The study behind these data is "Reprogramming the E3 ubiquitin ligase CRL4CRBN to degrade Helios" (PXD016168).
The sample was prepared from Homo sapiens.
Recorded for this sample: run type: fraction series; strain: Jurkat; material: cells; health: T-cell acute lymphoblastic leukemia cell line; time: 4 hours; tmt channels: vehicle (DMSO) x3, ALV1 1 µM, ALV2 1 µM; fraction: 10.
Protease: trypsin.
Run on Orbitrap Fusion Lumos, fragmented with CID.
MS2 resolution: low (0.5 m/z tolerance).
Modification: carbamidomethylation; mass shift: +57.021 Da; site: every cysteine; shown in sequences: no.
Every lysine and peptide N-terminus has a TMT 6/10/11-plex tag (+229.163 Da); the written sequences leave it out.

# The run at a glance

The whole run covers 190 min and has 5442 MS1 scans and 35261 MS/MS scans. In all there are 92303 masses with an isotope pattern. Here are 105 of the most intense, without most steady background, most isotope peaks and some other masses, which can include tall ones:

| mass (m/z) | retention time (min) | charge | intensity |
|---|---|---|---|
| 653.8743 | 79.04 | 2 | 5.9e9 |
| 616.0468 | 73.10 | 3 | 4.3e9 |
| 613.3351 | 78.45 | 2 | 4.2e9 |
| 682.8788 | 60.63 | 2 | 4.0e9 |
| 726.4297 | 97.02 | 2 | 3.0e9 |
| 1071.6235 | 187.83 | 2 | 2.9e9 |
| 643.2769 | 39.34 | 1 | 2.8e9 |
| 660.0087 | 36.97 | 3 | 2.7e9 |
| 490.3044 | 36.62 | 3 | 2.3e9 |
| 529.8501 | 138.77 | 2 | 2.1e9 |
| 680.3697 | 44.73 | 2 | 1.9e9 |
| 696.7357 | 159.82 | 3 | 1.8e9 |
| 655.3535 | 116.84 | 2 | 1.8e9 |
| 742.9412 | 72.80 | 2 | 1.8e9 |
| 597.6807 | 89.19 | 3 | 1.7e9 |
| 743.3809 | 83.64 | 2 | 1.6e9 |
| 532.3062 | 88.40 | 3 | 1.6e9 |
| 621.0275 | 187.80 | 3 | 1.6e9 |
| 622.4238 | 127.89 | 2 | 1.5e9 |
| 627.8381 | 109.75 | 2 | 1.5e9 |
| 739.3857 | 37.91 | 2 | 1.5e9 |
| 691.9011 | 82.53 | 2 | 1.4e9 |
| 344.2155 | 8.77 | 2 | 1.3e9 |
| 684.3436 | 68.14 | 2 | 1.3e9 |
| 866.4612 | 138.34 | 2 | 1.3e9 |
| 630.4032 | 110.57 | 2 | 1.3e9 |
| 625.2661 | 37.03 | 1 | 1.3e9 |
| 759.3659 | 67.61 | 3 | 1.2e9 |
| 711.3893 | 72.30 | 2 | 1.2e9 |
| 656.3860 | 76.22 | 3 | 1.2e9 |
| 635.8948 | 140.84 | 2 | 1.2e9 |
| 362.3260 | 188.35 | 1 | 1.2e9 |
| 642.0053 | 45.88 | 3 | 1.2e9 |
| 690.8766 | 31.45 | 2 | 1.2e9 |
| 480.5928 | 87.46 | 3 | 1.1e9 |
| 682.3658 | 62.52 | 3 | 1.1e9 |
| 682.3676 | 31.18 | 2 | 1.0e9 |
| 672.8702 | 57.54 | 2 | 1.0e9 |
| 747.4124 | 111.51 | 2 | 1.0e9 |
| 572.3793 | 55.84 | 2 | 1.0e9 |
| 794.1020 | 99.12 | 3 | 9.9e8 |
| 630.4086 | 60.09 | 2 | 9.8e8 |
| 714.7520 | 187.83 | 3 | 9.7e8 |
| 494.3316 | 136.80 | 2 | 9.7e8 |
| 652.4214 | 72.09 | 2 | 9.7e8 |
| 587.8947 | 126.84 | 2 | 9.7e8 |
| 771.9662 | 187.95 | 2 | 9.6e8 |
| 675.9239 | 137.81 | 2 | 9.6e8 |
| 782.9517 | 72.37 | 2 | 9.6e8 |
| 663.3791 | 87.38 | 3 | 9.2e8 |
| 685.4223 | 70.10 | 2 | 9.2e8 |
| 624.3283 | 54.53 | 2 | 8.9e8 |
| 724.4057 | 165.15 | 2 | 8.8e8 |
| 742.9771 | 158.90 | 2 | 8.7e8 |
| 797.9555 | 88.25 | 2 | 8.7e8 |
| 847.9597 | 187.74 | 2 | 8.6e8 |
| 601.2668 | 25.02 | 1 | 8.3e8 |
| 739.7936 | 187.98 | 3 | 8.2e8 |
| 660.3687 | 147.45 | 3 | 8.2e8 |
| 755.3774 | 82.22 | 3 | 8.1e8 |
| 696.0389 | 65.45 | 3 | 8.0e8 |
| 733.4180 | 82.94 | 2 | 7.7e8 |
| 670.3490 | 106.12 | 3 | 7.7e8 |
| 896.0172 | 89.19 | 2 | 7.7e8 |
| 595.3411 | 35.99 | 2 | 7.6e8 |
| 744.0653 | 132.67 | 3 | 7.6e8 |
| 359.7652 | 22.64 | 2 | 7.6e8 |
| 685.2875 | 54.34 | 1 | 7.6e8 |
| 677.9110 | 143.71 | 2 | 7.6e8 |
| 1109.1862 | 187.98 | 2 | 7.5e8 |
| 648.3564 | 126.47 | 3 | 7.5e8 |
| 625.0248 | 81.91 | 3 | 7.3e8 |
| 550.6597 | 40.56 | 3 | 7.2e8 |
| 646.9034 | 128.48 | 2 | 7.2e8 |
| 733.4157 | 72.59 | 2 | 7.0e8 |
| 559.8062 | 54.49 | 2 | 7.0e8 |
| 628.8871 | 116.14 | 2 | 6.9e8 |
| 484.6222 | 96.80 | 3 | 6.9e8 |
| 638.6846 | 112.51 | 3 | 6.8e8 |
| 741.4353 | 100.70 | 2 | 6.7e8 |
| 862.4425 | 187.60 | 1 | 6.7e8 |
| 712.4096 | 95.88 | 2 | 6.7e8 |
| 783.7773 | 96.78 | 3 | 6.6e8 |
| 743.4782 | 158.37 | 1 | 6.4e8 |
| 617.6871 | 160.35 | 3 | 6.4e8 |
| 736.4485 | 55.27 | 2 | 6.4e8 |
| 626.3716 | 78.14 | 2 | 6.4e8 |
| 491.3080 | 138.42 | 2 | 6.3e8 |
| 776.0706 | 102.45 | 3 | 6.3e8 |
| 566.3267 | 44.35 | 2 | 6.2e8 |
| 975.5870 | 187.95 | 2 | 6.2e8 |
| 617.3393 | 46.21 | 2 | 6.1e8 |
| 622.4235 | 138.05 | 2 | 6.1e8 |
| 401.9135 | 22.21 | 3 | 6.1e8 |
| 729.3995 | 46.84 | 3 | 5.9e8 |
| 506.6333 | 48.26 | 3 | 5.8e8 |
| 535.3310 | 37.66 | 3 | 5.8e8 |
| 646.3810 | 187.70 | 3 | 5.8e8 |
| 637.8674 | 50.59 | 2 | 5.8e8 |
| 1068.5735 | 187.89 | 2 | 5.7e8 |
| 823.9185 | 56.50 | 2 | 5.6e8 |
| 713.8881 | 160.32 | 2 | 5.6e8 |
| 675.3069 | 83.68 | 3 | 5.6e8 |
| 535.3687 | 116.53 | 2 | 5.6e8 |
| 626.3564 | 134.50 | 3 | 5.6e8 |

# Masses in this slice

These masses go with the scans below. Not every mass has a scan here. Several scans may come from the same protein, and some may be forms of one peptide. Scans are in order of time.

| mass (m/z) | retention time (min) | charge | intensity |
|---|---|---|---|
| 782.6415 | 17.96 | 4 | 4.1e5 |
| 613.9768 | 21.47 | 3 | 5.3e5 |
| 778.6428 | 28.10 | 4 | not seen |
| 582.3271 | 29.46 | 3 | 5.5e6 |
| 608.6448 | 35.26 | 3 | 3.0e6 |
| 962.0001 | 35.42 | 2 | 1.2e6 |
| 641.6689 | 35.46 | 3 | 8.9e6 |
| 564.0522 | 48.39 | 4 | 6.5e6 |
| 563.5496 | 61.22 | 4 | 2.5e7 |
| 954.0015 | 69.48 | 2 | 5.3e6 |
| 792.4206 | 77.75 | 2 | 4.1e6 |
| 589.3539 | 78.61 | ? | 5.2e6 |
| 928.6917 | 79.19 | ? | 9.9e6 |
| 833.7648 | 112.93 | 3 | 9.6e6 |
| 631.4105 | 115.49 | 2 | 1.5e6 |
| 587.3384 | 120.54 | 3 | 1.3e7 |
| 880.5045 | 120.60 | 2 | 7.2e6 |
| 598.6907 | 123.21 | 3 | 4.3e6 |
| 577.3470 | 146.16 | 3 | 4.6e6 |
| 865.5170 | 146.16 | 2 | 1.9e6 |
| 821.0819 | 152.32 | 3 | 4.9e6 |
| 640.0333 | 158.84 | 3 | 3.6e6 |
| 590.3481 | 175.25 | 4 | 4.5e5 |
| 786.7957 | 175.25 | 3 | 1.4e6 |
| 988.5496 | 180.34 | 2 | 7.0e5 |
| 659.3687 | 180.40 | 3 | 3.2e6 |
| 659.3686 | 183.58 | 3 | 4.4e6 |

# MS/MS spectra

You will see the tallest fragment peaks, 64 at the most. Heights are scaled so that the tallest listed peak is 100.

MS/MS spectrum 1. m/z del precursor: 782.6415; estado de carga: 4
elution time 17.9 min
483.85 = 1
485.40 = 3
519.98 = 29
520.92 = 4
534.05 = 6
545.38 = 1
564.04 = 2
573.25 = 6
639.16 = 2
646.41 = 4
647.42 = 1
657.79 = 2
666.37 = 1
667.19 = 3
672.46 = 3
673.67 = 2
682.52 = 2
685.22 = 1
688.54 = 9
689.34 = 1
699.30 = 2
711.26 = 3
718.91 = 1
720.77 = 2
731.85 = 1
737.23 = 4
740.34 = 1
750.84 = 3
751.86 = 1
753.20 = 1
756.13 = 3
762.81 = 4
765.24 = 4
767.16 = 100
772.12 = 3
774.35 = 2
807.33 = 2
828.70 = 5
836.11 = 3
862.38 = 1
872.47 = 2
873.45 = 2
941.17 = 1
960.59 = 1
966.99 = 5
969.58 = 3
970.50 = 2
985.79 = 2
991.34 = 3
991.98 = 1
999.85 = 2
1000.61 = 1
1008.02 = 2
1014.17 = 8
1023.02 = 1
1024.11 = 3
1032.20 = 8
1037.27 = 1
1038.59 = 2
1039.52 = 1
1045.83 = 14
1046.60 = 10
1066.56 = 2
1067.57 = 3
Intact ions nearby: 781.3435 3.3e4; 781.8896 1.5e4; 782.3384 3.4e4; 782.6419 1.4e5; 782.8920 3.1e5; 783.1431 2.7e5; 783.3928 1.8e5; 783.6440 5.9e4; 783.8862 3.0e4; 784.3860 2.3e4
Likeliest peptide: SPRPQQDPARPQEPTM[+15.9949]PPPETPSEGR, 90%
Ion assignments:
* 646.41 = y6+
* 872.47 = y8+
* 969.58 = y9+
* 1066.56 = y10+
* 1045.83 = y19++
* 519.98 = b7++
* 647.42 = y6+ iso1
* 873.45 = y8+ iso1
* 970.50 = y9+ iso1

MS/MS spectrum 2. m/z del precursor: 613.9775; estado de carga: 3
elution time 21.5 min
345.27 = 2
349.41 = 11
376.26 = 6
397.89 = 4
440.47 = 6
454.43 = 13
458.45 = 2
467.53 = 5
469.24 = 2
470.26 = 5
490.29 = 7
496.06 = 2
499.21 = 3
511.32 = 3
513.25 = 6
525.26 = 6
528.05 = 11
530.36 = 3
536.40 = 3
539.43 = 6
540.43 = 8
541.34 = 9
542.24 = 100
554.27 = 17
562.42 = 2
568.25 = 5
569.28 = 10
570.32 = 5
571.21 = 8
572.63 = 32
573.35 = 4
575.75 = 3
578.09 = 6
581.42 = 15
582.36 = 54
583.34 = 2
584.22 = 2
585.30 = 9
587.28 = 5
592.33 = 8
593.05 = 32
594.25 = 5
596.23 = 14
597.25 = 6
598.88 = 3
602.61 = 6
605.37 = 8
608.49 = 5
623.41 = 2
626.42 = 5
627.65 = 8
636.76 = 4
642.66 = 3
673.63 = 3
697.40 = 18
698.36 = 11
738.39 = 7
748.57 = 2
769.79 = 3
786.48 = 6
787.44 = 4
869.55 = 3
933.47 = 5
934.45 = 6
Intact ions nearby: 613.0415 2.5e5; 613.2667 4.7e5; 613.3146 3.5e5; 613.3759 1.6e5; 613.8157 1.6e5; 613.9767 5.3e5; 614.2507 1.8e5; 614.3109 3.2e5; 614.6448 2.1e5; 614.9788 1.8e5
Likeliest peptide: DSHQPIM[+15.9949]CSYK, 99%
Ion assignments:
* 376.26 = y1+
* 539.43 = y2+
* 626.42 = y3+
* 786.48 = y4+
* 933.47 = y5+
* 572.63 = y7++
* 345.27 = b1+
* 569.28 = b3+
* 697.40 = b4+
* 349.41 = b4++
* 454.43 = b6++
* 528.05 = b7++
* 541.34 = a3+
* 570.32 = b3+ iso1
* 698.36 = b4+ iso1

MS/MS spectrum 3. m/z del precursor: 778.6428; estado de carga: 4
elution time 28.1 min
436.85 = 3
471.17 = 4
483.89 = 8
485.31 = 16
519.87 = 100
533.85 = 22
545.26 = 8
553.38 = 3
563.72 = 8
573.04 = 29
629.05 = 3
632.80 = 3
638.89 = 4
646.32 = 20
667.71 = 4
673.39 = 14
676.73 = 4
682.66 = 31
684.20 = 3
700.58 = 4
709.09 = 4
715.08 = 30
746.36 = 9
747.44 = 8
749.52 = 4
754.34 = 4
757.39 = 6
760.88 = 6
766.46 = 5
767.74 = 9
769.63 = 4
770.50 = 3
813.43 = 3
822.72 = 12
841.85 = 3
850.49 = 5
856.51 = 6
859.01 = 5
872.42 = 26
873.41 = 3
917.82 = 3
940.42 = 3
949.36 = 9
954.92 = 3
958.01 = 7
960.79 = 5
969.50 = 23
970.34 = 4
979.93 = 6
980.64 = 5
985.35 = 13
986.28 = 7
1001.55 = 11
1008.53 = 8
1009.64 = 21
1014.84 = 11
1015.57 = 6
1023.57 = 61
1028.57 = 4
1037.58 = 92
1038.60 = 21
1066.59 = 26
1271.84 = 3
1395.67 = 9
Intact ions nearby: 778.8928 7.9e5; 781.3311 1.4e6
Compared with scan 1, the neutral mass is about 15.99 Da lighter. Recurring here: scan 1's b7++, y6+, y8+, y9+ and y10+. Shifted by that mass, divided by the ion's charge: that scan's y19++ to 1037.58.
Likeliest peptide: SPRPQQDPARPQEPTMPPPETPSEGR, 99%
Ion assignments:
* 545.26 = y5+
* 646.32 = y6+
* 872.42 = y8+
* 436.85 = y8++
* 969.50 = y9+
* 485.31 = y9++
* 1066.59 = y10+
* 533.85 = y10++
* 1395.67 = y13+
* 1037.58 = y19++
* 1271.84 = y23++
* 519.87 = b7++
* 859.01 = b13++
* 573.04 = b13+++
* 958.01 = b15++
* 1023.57 = b16++
* 682.66 = b16+++
* 715.08 = b17+++
* 822.72 = b20+++
* 757.39 = y7-H2O+
* 1028.57 = y19-H2O++
* 553.38 = b3-NH3+
* 873.41 = y8+ iso1
* 970.34 = y9+ iso1

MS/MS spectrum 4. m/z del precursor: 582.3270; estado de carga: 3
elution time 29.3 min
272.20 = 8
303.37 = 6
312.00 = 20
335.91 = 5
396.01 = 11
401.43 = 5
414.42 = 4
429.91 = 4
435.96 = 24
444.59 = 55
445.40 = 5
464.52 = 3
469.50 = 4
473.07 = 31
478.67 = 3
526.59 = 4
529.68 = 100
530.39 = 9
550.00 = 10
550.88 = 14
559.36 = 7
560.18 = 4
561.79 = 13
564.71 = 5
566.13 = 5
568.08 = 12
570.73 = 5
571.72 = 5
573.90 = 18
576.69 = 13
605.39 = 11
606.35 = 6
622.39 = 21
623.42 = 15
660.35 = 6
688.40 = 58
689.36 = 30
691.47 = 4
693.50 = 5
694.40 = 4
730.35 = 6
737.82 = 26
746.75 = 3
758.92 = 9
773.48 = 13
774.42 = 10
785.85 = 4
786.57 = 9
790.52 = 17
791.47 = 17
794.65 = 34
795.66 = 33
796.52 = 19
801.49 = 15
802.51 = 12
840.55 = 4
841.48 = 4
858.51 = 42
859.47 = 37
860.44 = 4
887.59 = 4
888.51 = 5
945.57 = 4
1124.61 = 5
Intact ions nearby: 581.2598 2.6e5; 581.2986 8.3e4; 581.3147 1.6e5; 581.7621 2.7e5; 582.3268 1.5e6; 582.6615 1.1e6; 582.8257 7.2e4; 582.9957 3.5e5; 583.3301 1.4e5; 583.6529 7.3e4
Likeliest peptide: GGGGTELGPPAPPRPR, 99%
Ion assignments:
* 272.20 = y2+
* 622.39 = y5+
* 312.00 = y5++
* 693.50 = y6+
* 790.52 = y7+
* 396.01 = y7++
* 887.59 = y8+
* 444.59 = y8++
* 473.07 = y9++
* 529.68 = y10++
* 559.36 = b5+
* 688.40 = b6+
* 801.49 = b7+
* 858.51 = b8+
* 737.82 = b14++
* 605.39 = y5-NH3+
* 840.55 = b8-H2O+
* 660.35 = a6+
* 773.48 = y7-NH3+ or a7+
* 576.69 = p-H2O+++
* 689.36 = b6+ iso1

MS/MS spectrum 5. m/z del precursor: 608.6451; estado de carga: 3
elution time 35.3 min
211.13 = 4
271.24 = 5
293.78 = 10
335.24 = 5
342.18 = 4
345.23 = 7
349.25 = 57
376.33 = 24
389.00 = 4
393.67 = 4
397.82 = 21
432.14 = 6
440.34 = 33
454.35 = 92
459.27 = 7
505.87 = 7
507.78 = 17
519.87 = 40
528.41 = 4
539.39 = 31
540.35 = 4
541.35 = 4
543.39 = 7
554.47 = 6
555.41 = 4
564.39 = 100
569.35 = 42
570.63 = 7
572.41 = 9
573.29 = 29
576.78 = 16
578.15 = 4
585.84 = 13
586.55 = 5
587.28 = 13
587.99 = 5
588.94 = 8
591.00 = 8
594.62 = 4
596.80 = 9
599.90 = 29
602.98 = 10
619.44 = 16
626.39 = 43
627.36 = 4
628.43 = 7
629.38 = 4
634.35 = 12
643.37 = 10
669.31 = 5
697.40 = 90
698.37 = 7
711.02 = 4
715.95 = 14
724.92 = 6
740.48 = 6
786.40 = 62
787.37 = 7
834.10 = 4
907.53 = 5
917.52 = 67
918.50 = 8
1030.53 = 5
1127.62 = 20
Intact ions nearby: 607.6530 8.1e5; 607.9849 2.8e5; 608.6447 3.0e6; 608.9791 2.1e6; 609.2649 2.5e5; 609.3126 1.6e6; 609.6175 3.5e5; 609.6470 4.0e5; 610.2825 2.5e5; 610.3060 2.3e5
Compared with scan 2, this peptide measures about 16.00 Da lighter. Shared peaks include scan 2's b3+, b4+, b4++, b6++, y1+, y2+, y3+ and y4+. Shifted by that mass, divided by the ion's charge: scan 2's b7++ to 519.87, y5+ to 917.52, y7++ to 564.39.
Likeliest peptide: DSHQPIMCSYK, 99%
Ion assignments:
* 376.33 = y1+
* 539.39 = y2+
* 626.39 = y3+
* 786.40 = y4+
* 917.52 = y5+
* 1030.53 = y6+
* 1127.62 = y7+
* 564.39 = y7++
* 628.43 = y8++
* 740.48 = y10++
* 345.23 = b1+
* 432.14 = b2+
* 569.35 = b3+
* 697.40 = b4+
* 349.25 = b4++
* 397.82 = b5++
* 907.53 = b6+
* 454.35 = b6++
* 519.87 = b7++
* 599.90 = b8++
* 643.37 = b9++
* 724.92 = b10++
* 619.44 = y8-H2O++
* 591.00 = b8-H2O++
* 634.35 = b9-H2O++
* 715.95 = b10-H2O++
* 541.35 = a3+
* 602.98 = p-H2O+++
* 540.35 = y2+ iso1
* 627.36 = y3+ iso1
* 698.37 = b4+ iso1
* 787.37 = y4+ iso1
* 918.50 = y5+ iso1

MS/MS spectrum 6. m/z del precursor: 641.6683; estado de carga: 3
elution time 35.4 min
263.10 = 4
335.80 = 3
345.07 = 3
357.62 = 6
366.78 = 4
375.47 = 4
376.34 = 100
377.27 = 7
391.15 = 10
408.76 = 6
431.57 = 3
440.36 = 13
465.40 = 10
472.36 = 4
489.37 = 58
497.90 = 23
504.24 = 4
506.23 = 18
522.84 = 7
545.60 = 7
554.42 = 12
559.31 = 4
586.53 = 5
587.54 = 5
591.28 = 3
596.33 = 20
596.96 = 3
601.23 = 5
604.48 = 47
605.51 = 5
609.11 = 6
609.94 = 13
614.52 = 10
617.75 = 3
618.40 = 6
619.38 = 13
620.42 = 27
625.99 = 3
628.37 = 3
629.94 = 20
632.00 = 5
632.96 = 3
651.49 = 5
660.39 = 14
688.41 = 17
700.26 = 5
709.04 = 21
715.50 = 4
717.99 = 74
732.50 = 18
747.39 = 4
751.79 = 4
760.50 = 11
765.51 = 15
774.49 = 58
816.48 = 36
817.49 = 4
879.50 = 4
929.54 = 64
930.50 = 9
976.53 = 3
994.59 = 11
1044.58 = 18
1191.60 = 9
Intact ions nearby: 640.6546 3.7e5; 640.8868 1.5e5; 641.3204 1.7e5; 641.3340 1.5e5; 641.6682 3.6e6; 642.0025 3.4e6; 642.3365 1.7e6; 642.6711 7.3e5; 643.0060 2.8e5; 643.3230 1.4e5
Likeliest peptide: QNSEQIDM[+15.9949]QDIK, 99%
Ion assignments:
* 376.34 = y1+
* 489.37 = y2+
* 604.48 = y3+
* 732.50 = y4+
* 366.78 = y4++
* 879.50 = y5+
* 440.36 = y5++
* 994.59 = y6+
* 497.90 = y6++
* 554.42 = y7++
* 618.40 = y8++
* 559.31 = b3+
* 688.41 = b4+
* 816.48 = b5+
* 929.54 = b6+
* 465.40 = b6++
* 1044.58 = b7+
* 522.84 = b7++
* 1191.60 = b8+
* 596.33 = b8++
* 717.99 = b10++
* 774.49 = b11++
* 586.53 = y3-H2O+
* 715.50 = y4-NH3+
* 976.53 = y6-H2O+
* 651.49 = b9-H2O++
* 709.04 = b10-H2O++
* 765.51 = b11-H2O++
* 660.39 = b9++ or a4+
* 377.27 = y1+ iso1
* 605.51 = y3+ iso1
* 817.49 = b5+ iso1
* 930.50 = b6+ iso1

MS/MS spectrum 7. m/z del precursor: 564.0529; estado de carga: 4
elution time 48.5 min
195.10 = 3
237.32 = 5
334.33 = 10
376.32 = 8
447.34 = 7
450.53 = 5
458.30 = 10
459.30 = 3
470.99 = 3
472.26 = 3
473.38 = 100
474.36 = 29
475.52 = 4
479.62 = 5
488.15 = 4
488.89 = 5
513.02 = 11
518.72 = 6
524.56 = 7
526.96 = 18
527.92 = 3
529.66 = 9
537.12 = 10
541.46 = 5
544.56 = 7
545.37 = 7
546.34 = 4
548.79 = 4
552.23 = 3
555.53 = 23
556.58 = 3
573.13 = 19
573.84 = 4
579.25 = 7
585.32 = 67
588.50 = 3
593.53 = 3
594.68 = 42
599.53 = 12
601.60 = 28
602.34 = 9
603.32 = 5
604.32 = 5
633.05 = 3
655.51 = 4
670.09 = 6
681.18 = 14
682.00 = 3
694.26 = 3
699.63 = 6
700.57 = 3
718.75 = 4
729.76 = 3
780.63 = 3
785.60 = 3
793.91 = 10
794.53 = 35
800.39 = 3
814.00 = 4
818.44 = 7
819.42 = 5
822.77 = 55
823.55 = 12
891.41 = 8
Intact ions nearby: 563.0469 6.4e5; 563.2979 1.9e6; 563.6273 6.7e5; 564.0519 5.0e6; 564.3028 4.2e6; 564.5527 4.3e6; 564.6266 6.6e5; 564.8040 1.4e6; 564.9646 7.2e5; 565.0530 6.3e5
Likeliest peptide: LDLCSPHGPPGPEGHPK, 99%
Ion assignments:
* 376.32 = y1+
* 473.38 = y2+
* 334.33 = y4++
* 524.56 = y8++
* 573.13 = y9++
* 601.60 = y10++
* 670.09 = y11++
* 599.53 = y15+++
* 458.30 = b2+
* 818.44 = b5+
* 526.96 = b7++
* 555.53 = b8++
* 681.18 = b11++
* 793.91 = b13++
* 822.77 = b14++
* 891.41 = b15++
* 594.68 = b15+++
* 800.39 = b5-H2O+
* 459.30 = b2+ iso1
* 474.36 = y2+ iso1
* 819.42 = b5+ iso1

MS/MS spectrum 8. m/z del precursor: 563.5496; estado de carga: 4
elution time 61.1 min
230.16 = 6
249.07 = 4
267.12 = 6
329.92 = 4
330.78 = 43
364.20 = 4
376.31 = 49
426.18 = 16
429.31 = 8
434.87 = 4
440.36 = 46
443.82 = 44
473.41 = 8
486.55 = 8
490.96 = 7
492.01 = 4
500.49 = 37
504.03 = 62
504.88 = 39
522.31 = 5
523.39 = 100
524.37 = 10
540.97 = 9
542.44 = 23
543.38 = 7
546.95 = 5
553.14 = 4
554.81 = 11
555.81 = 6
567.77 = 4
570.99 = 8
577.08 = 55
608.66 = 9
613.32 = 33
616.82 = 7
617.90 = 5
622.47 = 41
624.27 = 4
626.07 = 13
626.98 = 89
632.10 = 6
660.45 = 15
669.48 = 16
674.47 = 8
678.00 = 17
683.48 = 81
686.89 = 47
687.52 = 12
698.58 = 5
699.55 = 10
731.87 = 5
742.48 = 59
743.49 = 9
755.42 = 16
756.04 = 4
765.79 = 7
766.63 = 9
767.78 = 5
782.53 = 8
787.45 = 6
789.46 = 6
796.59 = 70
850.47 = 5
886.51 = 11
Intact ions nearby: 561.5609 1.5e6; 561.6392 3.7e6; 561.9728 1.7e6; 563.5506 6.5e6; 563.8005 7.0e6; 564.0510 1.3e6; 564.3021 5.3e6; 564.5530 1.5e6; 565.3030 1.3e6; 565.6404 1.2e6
Likeliest peptide: QALAEHEDELPEHFK, 99%
Ion assignments:
* 376.31 = y1+
* 523.39 = y2+
* 660.45 = y3+
* 330.78 = y3++
* 789.46 = y4+
* 886.51 = y5+
* 443.82 = y5++
* 500.49 = y6++
* 622.47 = y8++
* 686.89 = y9++
* 755.42 = y10++
* 504.03 = y10+++
* 608.66 = y13+++
* 429.31 = b2+
* 542.44 = b3+
* 742.48 = b5+
* 440.36 = b6++
* 626.98 = b9++
* 683.48 = b10++
* 731.87 = b11++
* 796.59 = b12++
* 577.08 = b13+++
* 678.00 = y9-H2O++
* 674.47 = b10-H2O++
* 613.32 = b4+ or y8-H2O++
* 543.38 = b3+ iso1
* 743.49 = b5+ iso1

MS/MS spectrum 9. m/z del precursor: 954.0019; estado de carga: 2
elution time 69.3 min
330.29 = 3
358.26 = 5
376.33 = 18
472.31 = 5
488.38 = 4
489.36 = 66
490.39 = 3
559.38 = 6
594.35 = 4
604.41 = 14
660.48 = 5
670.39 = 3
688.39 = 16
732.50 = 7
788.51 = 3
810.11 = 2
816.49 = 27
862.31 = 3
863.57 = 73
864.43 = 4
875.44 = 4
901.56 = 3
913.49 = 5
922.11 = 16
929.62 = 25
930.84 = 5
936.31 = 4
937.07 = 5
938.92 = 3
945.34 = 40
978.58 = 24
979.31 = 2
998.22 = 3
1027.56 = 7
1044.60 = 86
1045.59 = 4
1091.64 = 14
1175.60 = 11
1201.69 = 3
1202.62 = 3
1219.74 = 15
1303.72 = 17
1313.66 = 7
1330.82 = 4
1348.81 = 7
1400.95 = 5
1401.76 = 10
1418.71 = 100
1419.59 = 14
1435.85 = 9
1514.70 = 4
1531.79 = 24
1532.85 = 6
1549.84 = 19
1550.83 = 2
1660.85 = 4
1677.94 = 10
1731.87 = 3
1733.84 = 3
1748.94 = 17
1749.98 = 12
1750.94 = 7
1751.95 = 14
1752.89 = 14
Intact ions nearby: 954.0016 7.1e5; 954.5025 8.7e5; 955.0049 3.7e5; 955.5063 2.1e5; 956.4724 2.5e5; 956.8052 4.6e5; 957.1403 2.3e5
Against scan 6, this peptide measures about 15.99 Da lighter. The peaks in common include scan 6's b4+, b5+, b6+, b7+, y1+, y2+, y3+ and y4+. Moved by the same mass: that scan's b8+ to 1175.60, y5+ to 863.57, y6+ to 978.58.
Likeliest peptide: QNSEQIDMQDIK, 99%
Ion assignments:
* 376.33 = y1+
* 489.36 = y2+
* 604.41 = y3+
* 732.50 = y4+
* 863.57 = y5+
* 978.58 = y6+
* 1091.64 = y7+
* 1219.74 = y8+
* 1348.81 = y9+
* 1435.85 = y10+
* 1549.84 = y11+
* 358.26 = b1+
* 472.31 = b2+
* 559.38 = b3+
* 688.39 = b4+
* 816.49 = b5+
* 929.62 = b6+
* 1044.60 = b7+
* 1175.60 = b8+
* 1303.72 = b9+
* 1418.71 = b10+
* 1531.79 = b11+
* 1201.69 = y8-H2O+
* 1202.62 = y8-NH3+
* 1330.82 = y9-H2O+
* 670.39 = b4-H2O+
* 1027.56 = b7-NH3+
* 1401.76 = b10-NH3+
* 1514.70 = b11-NH3+
* 330.29 = a1+
* 660.48 = a4+
* 788.51 = a5+
* 901.56 = a6+
* 945.34 = p-H2O++
* 490.39 = y2+ iso1
* 864.43 = y5+ iso1
* 1045.59 = b7+ iso1
* 1419.59 = b10+ iso1
* 1550.83 = y11+ iso1

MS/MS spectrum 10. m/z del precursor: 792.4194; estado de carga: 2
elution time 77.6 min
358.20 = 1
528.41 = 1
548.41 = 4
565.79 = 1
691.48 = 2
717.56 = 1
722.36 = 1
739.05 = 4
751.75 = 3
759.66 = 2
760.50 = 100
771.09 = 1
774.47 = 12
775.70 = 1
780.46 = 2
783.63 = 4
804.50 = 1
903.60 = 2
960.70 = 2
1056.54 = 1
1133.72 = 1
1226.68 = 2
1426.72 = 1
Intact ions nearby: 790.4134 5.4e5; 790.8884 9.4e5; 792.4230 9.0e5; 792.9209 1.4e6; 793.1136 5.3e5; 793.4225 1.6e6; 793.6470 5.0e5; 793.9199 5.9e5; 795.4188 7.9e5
Likeliest peptide: QGLYLVTEM[+15.9949]ER, 90%
Ion assignments:
* 528.41 = b3+
* 691.48 = b4+
* 804.50 = b5+
* 903.60 = b6+
* 1133.72 = b8+
* 783.63 = p-H2O++

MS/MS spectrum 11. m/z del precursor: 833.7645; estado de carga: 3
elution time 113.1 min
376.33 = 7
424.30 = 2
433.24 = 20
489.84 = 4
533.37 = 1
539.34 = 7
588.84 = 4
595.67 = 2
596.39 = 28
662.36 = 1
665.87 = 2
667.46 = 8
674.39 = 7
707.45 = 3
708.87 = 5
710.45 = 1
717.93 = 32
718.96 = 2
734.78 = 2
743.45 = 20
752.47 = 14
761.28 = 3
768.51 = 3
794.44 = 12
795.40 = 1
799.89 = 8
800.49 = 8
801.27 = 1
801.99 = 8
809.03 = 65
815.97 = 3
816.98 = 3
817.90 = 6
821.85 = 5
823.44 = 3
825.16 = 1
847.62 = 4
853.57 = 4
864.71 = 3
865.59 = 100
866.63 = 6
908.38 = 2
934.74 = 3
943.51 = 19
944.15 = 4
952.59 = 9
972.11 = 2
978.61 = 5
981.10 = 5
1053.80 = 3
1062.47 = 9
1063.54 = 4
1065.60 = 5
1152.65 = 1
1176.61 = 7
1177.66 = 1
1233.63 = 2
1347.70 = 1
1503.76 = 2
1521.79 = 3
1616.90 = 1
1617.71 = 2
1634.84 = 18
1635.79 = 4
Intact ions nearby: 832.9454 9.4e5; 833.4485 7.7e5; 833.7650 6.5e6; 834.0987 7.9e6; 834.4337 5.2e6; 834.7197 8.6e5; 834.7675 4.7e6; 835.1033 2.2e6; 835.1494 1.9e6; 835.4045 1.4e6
Likeliest peptide: SFENSPGDLGNSSLPTAGYK, 99%
Ion assignments:
* 376.33 = y1+
* 539.34 = y2+
* 596.39 = y3+
* 667.46 = y4+
* 768.51 = y5+
* 865.59 = y6+
* 433.24 = y6++
* 978.61 = y7+
* 489.84 = y7++
* 1065.60 = y8+
* 1152.65 = y9+
* 853.57 = y15++
* 707.45 = b4+
* 794.44 = b5+
* 1063.54 = b8+
* 1176.61 = b9+
* 1233.63 = b10+
* 1347.70 = b11+
* 674.39 = b11++
* 717.93 = b12++
* 1521.79 = b13+
* 1634.84 = b14+
* 817.90 = b14++
* 952.59 = b17++
* 981.10 = b18++
* 1062.47 = b19++
* 847.62 = y6-H2O+
* 708.87 = b12-H2O++
* 1503.76 = b13-H2O+
* 752.47 = b13-H2O++
* 809.03 = b14-H2O++
* 943.51 = b17-H2O++
* 795.40 = b5+ iso1
* 1177.66 = b9+ iso1
* 1635.79 = b14+ iso1

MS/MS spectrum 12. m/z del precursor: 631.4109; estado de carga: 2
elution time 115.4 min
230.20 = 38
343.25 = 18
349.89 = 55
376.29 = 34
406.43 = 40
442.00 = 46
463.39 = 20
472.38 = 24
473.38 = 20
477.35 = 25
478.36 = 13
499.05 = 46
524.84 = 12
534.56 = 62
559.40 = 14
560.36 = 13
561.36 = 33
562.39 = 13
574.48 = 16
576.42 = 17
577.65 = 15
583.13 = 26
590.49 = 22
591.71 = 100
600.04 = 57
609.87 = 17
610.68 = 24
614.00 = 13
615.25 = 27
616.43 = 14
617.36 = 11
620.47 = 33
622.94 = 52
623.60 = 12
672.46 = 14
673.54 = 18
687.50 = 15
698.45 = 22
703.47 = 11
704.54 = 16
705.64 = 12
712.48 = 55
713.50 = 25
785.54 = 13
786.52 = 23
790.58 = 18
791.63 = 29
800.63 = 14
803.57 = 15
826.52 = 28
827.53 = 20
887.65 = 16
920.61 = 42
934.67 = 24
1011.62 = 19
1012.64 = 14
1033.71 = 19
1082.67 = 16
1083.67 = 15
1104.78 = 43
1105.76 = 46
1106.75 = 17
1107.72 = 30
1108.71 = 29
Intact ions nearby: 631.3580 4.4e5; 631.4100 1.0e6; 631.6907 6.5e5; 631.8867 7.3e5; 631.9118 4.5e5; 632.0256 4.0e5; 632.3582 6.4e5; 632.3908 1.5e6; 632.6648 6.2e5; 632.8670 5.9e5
Likeliest peptide: IESLITK, 90%
Ion assignments:
* 376.29 = y1+
* 477.35 = y2+
* 590.49 = y3+
* 703.47 = y4+
* 790.58 = y5+
* 343.25 = b1+
* 472.38 = b2+
* 559.40 = b3+
* 672.46 = b4+
* 785.54 = b5+

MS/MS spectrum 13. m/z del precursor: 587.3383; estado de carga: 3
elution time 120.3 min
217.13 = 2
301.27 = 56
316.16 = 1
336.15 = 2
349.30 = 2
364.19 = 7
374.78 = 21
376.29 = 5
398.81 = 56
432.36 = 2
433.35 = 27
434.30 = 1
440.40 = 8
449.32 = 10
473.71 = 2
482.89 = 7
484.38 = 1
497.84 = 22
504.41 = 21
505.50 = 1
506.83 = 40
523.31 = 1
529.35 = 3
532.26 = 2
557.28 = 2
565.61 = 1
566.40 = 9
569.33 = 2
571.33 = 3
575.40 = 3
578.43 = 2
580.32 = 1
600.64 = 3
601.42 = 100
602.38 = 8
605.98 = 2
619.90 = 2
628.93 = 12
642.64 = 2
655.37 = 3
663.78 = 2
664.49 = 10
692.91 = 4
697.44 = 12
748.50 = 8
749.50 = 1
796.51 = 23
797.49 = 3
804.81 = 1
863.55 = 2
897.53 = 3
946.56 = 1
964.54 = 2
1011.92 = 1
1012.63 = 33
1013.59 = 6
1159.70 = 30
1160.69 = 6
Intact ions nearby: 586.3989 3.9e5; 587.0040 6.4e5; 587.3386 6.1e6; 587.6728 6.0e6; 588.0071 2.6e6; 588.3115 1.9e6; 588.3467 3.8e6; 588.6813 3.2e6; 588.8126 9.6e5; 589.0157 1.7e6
Likeliest peptide: LADPAVTDFPAGK, 99%
Ion assignments:
* 376.29 = y1+
* 433.35 = y2+
* 504.41 = y3+
* 601.42 = y4+
* 301.27 = y4++
* 748.50 = y5+
* 374.78 = y5++
* 863.55 = y6+
* 432.36 = y6++
* 964.54 = y7+
* 482.89 = y7++
* 532.26 = y8++
* 529.35 = b3+
* 697.44 = b5+
* 796.51 = b6+
* 398.81 = b6++
* 897.53 = b7+
* 449.32 = b7++
* 1012.63 = b8+
* 506.83 = b8++
* 1159.70 = b9+
* 628.93 = b10++
* 664.49 = b11++
* 692.91 = b12++
* 440.40 = b7-H2O++
* 497.84 = b8-H2O++
* 571.33 = b9-H2O++
* 655.37 = b11-H2O++
* 434.30 = y2+ iso1
* 505.50 = y3+ iso1
* 602.38 = y4+ iso1
* 749.50 = y5+ iso1
* 797.49 = b6+ iso1
* 1013.59 = b8+ iso1
* 1160.69 = b9+ iso1

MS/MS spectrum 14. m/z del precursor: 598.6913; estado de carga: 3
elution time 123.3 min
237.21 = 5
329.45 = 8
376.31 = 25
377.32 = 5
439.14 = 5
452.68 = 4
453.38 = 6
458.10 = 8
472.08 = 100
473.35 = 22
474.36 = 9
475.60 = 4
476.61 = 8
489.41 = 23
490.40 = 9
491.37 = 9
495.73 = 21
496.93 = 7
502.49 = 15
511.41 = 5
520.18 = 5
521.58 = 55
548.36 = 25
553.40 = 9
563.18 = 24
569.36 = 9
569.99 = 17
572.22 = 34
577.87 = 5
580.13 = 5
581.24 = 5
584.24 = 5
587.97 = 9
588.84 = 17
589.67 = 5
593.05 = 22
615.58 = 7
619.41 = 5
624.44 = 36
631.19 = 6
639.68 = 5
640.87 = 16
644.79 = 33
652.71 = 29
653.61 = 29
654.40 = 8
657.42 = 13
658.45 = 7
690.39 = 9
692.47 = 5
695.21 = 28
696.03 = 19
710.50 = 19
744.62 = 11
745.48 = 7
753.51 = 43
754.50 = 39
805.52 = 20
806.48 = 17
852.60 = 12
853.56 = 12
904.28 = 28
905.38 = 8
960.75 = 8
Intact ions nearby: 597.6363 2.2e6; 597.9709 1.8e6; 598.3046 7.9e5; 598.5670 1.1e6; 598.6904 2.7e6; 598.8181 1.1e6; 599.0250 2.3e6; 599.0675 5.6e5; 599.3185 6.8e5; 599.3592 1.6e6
Likeliest peptide: ADLYIHVTYIK, 99%
Ion assignments:
* 376.31 = y1+
* 489.41 = y2+
* 753.51 = y4+
* 852.60 = y5+
* 495.73 = y6++
* 690.39 = y9++
* 692.47 = b4+
* 805.52 = b5+
* 472.08 = b6++
* 521.58 = b7++
* 572.22 = b8++
* 624.44 = y8-H2O++
* 511.41 = b3-H2O+
* 593.05 = p-H2O+++
* 490.40 = y2+ iso1

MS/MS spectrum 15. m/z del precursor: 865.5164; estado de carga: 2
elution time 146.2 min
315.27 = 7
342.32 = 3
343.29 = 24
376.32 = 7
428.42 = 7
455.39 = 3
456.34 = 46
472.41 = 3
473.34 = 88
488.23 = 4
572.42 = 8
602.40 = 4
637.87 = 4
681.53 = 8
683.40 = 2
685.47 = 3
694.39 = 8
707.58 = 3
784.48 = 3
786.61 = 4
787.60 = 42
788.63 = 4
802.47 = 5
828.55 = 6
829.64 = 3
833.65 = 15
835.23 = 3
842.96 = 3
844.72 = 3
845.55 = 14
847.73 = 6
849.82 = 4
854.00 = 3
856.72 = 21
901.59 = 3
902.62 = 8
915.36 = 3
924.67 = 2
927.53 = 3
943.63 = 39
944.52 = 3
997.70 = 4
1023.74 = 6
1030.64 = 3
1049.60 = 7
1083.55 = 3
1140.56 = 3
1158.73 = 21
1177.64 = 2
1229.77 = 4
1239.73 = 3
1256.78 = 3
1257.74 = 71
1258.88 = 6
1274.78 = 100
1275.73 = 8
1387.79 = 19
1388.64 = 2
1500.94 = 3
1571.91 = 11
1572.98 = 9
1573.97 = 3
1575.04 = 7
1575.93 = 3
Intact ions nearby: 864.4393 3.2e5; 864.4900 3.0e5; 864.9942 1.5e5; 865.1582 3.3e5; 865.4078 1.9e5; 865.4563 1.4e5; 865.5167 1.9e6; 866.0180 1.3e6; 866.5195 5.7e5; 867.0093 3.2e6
Likeliest peptide: LLPQFDSQVPK, 99%
Ion assignments:
* 376.32 = y1+
* 473.34 = y2+
* 572.42 = y3+
* 787.60 = y5+
* 902.62 = y6+
* 1049.60 = y7+
* 1177.64 = y8+
* 1274.78 = y9+
* 637.87 = y9++
* 1387.79 = y10+
* 694.39 = y10++
* 343.29 = b1+
* 456.34 = b2+
* 681.53 = b4+
* 828.55 = b5+
* 943.63 = b6+
* 1030.64 = b7+
* 1158.73 = b8+
* 1257.74 = b9+
* 455.39 = y2-H2O+
* 683.40 = y4-NH3+
* 1256.78 = y9-H2O+
* 1239.73 = b9-H2O+
* 315.27 = a1+
* 428.42 = a2+
* 1229.77 = a9+
* 856.72 = p-H2O++
* 788.63 = y5+ iso1
* 829.64 = b5+ iso1
* 944.52 = b6+ iso1
* 1258.88 = b9+ iso1
* 1275.73 = y9+ iso1
* 1388.64 = y10+ iso1

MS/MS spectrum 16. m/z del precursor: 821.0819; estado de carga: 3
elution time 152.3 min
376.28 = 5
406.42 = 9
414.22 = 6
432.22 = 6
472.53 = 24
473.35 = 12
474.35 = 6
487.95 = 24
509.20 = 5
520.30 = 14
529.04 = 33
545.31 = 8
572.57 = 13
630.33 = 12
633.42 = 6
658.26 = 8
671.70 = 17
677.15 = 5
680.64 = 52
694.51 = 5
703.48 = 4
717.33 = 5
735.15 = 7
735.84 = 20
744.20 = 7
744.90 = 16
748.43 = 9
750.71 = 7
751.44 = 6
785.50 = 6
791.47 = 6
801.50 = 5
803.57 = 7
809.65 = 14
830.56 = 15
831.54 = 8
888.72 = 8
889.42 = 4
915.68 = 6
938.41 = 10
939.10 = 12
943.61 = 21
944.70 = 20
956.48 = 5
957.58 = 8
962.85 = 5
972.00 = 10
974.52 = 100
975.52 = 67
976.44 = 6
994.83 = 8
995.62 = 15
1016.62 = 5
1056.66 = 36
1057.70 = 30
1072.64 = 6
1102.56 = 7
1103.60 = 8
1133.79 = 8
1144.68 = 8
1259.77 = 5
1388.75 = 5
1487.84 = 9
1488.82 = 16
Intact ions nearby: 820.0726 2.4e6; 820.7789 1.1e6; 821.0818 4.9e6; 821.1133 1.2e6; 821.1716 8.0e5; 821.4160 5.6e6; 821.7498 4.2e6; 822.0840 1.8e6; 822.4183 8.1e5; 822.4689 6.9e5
Likeliest peptide: DDGISLLISDTQPEDLNSGSR, 99%
Ion assignments:
* 406.42 = y4+
* 520.30 = y5+
* 633.42 = y6+
* 748.43 = y7+
* 974.52 = y9+
* 487.95 = y9++
* 1102.56 = y10+
* 703.48 = y13++
* 630.33 = b4+
* 717.33 = b5+
* 830.56 = b6+
* 943.61 = b7+
* 472.53 = b7++
* 1056.66 = b8+
* 529.04 = b8++
* 572.57 = b9++
* 680.64 = b11++
* 1487.84 = b12+
* 972.00 = b16++
* 956.48 = y9-H2O+
* 694.51 = y13-H2O++
* 671.70 = b11-H2O++
* 432.22 = a2+
* 831.54 = b6+ iso1
* 975.52 = y9+ iso1
* 1057.70 = b8+ iso1

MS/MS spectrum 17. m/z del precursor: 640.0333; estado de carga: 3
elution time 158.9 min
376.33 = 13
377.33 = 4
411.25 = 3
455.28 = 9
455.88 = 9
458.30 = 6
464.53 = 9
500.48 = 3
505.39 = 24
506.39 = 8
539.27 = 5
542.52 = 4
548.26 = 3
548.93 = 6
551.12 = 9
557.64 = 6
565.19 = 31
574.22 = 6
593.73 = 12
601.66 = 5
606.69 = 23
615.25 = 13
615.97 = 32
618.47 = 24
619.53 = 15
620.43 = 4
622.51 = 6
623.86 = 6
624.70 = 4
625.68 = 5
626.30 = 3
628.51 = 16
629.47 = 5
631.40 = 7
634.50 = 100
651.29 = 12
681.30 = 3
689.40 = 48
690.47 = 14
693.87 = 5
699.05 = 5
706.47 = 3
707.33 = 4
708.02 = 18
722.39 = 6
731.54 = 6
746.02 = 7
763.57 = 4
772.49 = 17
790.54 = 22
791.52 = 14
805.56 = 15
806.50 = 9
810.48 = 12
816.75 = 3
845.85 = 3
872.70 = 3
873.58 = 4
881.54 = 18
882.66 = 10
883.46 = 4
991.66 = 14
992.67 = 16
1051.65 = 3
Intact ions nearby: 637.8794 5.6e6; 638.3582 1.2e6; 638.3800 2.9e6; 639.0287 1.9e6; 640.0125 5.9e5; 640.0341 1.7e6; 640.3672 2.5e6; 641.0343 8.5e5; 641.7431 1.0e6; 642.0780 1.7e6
Likeliest peptide: LDFTVWHTAIEK, 99%
Ion assignments:
* 376.33 = y1+
* 505.39 = y2+
* 618.47 = y3+
* 689.40 = y4+
* 790.54 = y5+
* 464.53 = y6++
* 458.30 = b2+
* 706.47 = b4+
* 805.56 = b5+
* 991.66 = b6+
* 565.19 = b7++
* 615.25 = b8++
* 651.29 = b9++
* 377.33 = y1+ iso1
* 506.39 = y2+ iso1
* 690.47 = y4+ iso1
* 806.50 = b5+ iso1

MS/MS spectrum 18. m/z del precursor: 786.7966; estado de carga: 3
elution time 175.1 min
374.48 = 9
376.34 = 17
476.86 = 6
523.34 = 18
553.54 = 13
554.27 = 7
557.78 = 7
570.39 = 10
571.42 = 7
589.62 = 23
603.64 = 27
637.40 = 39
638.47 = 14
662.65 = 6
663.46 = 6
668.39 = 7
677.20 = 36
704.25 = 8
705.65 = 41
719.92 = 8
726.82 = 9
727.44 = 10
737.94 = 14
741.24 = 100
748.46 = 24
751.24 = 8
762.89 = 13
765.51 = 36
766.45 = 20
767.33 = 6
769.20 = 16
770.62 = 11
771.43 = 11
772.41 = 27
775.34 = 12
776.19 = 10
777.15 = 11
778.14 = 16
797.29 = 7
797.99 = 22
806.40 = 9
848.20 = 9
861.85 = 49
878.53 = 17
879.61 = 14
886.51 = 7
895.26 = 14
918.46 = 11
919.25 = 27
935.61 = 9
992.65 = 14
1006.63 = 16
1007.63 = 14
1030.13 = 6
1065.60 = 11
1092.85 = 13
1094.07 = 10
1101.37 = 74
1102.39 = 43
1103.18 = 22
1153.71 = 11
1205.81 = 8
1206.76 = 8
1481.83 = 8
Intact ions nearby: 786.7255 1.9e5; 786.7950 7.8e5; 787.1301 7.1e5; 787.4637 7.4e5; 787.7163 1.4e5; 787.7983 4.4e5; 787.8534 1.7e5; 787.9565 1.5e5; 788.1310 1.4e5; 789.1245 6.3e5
Likeliest peptide: ALRPPTSPGVFGALQNFK, 99%
Ion assignments:
* 376.34 = y1+
* 523.34 = y2+
* 637.40 = y3+
* 765.51 = y4+
* 878.53 = y5+
* 1006.63 = y7+
* 1153.71 = y8+
* 704.25 = y11++
* 895.26 = y15++
* 570.39 = b3+
* 476.86 = b7++
* 554.27 = b9++
* 1205.81 = b10+
* 603.64 = b10++
* 677.20 = b11++
* 705.65 = b12++
* 741.24 = b13++
* 861.85 = b15++
* 918.46 = b16++
* 748.46 = y4-NH3+
* 935.61 = b7-NH3+
* 638.47 = y3+ iso1
* 766.45 = y4+ iso1

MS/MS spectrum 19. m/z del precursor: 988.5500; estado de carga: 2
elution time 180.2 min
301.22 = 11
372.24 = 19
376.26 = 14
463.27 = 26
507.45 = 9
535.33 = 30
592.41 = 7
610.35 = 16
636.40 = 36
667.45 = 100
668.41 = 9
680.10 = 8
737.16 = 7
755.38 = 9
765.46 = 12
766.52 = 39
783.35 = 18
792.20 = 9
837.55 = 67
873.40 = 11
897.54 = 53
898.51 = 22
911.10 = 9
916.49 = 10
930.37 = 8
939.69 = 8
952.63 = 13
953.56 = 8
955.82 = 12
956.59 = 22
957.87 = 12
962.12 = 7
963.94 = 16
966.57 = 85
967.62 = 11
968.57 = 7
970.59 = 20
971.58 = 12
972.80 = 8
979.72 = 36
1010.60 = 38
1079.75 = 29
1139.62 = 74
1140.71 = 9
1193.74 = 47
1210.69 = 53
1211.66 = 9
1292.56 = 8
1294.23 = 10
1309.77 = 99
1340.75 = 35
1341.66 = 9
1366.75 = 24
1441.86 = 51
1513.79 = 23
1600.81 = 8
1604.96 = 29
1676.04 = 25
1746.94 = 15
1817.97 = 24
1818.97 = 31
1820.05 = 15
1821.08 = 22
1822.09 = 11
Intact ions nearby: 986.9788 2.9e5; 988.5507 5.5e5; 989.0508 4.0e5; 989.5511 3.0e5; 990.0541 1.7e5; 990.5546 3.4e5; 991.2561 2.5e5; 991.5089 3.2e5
Likeliest peptide: AAYTFNIEAVGFSK, 99%
Ion assignments:
* 376.26 = y1+
* 463.27 = y2+
* 610.35 = y3+
* 667.45 = y4+
* 766.52 = y5+
* 837.55 = y6+
* 966.57 = y7+
* 1079.75 = y8+
* 1193.74 = y9+
* 1340.75 = y10+
* 1441.86 = y11+
* 1604.96 = y12+
* 1676.04 = y13+
* 301.22 = b1+
* 372.24 = b2+
* 535.33 = b3+
* 636.40 = b4+
* 783.35 = b5+
* 897.54 = b6+
* 1010.60 = b7+
* 1139.62 = b8+
* 1210.69 = b9+
* 1309.77 = b10+
* 1366.75 = b11+
* 1513.79 = b12+
* 1600.81 = b13+
* 592.41 = y3-H2O+
* 765.46 = b5-H2O+
* 507.45 = a3+
* 755.38 = a5+
* 979.72 = p-H2O++
* 668.41 = y4+ iso1
* 898.51 = b6+ iso1
* 967.62 = y7+ iso1
* 1140.71 = b8+ iso1
* 1211.66 = b9+ iso1
* 1341.66 = y10+ iso1

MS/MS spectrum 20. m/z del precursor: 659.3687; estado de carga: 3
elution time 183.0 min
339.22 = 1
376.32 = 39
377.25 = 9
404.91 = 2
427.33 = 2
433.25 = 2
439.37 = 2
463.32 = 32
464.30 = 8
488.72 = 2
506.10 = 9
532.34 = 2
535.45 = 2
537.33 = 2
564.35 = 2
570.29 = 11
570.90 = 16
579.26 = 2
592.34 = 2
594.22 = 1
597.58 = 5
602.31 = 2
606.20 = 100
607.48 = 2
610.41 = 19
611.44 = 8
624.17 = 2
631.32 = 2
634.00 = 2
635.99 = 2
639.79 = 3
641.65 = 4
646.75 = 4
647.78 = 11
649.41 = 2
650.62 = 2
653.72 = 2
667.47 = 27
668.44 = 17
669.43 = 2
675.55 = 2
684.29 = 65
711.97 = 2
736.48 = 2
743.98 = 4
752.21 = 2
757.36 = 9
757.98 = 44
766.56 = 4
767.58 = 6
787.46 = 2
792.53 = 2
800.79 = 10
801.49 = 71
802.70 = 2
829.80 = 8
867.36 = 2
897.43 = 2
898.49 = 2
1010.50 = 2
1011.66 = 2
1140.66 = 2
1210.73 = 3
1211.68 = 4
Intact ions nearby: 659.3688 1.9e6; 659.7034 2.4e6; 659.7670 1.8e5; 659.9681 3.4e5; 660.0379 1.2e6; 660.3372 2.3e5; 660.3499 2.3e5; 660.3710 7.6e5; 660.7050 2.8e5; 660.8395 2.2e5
The same neutral mass as scan 19, in a different charge state, but 3 min later. Recurring here: scan 19's b7+, b9+, y1+, y2+, y3+, y4+ and y5+.
Likeliest peptide: AAYTFNIEAVGFSK, 99%
Ion assignments:
* 376.32 = y1+
* 463.32 = y2+
* 610.41 = y3+
* 667.47 = y4+
* 766.56 = y5+
* 597.58 = y9++
* 1010.50 = b7+
* 506.10 = b7++
* 570.29 = b8++
* 1210.73 = b9+
* 606.20 = b9++
* 684.29 = b11++
* 757.36 = b12++
* 800.79 = b13++
* 649.41 = y4-H2O+
* 829.80 = y13-H2O++ or y13-NH3++
* 377.25 = y1+ iso1
* 464.30 = y2+ iso1
* 611.44 = y3+ iso1

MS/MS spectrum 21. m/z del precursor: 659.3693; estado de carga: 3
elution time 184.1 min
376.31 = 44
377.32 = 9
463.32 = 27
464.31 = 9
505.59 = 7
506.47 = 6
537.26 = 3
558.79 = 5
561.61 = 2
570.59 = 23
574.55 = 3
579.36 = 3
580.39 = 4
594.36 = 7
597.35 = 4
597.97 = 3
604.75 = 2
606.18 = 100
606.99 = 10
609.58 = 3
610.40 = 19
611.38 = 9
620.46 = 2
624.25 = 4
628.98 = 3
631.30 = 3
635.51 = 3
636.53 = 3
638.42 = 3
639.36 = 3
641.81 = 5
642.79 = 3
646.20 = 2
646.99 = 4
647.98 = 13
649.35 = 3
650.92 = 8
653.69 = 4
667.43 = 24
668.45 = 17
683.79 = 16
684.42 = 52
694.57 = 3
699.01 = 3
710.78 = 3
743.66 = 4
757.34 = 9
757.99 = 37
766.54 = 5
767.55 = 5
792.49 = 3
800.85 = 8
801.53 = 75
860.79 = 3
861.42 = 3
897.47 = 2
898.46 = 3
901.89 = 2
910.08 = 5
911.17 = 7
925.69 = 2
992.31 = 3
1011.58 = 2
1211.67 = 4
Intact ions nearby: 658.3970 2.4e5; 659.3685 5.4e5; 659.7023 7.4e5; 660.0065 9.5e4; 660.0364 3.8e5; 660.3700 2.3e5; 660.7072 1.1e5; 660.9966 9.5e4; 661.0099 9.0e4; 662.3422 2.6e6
Same neutral mass as scan 19, in a different charge state, but 4 min later. Shared peaks include scan 19's b4+, b6+, y1+, y2+, y3+, y4+ and y5+.
Likeliest peptide: AAYTFNIEAVGFSK, 99%
Ion assignments:
* 376.31 = y1+
* 463.32 = y2+
* 610.40 = y3+
* 667.43 = y4+
* 766.54 = y5+
* 636.53 = b4+
* 897.47 = b6+
* 570.59 = b8++
* 606.18 = b9++
* 683.79 = b11++
* 757.34 = b12++
* 800.85 = b13++
* 377.32 = y1+ iso1
* 464.31 = y2+ iso1
* 611.38 = y3+ iso1

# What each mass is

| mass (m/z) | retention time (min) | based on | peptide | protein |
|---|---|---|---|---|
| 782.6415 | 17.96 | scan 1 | SPRPQQDPARPQEPTM[+15.9949]PPPETPSEGR | PML |
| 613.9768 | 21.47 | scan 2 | DSHQPIM[+15.9949]CSYK | PITPNC1 |
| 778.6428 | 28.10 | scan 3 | SPRPQQDPARPQEPTMPPPETPSEGR | PML |
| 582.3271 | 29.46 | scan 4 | GGGGTELGPPAPPRPR | MEPCE |
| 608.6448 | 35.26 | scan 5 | DSHQPIMCSYK | PITPNC1 |
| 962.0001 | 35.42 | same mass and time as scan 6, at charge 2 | QNSEQIDM[+15.9949]QDIK | ARID2 |
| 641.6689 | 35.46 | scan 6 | QNSEQIDM[+15.9949]QDIK | ARID2 |
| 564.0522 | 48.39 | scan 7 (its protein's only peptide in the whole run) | LDLCSPHGPPGPEGHPK | AHDC1 (rests on one peptide) |
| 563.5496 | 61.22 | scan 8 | QALAEHEDELPEHFK | PHF2 |
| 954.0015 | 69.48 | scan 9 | QNSEQIDMQDIK | ARID2 |
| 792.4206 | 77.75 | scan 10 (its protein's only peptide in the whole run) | QGLYLVTEM[+15.9949]ER | NBAS (rests on one peptide) |
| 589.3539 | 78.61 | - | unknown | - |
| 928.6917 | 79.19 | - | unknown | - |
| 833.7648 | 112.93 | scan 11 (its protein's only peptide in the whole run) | SFENSPGDLGNSSLPTAGYK | MLLT10 (rests on one peptide) |
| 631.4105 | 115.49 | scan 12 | IESLITK | ARAP2 (or a close relative) |
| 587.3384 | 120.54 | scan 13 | LADPAVTDFPAGK | ZNF346 |
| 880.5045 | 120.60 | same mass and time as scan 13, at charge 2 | LADPAVTDFPAGK | ZNF346 |
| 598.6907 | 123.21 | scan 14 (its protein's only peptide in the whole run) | ADLYIHVTYIK | BPNT2 (rests on one peptide) |
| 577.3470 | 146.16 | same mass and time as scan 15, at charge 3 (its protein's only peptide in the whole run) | LLPQFDSQVPK | EURL (rests on one peptide) |
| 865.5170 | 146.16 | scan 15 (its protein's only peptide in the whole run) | LLPQFDSQVPK | EURL (rests on one peptide) |
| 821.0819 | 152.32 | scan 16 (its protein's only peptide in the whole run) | DDGISLLISDTQPEDLNSGSR | SENP7 (rests on one peptide) |
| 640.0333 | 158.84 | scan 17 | LDFTVWHTAIEK | ARAP2 |
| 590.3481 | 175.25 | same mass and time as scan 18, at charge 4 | ALRPPTSPGVFGALQNFK | PHF2 |
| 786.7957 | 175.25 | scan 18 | ALRPPTSPGVFGALQNFK | PHF2 |
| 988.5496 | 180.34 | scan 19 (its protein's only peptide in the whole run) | AAYTFNIEAVGFSK | POLR3G (rests on one peptide) |
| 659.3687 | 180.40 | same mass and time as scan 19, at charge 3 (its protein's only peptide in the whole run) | AAYTFNIEAVGFSK | POLR3G (rests on one peptide) |
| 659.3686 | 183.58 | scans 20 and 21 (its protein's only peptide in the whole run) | AAYTFNIEAVGFSK | POLR3G (rests on one peptide) |

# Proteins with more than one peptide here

- Scans 8 and 18: 2 peptides of Lysine-specific demethylase PHF2 (PHF2, O75151). These scans cover residues 413-427 and 649-666 of its 1096 residues.
- Scans 12 and 17: 2 peptides of Arf-GAP with Rho-GAP domain, ANK repeat and PH domain-containing protein 2 (ARAP2, Q8WZ64). These scans cover residues 178-184 and 1098-1109 of its 1704 residues. 1 of the peptides could also come from a close relative.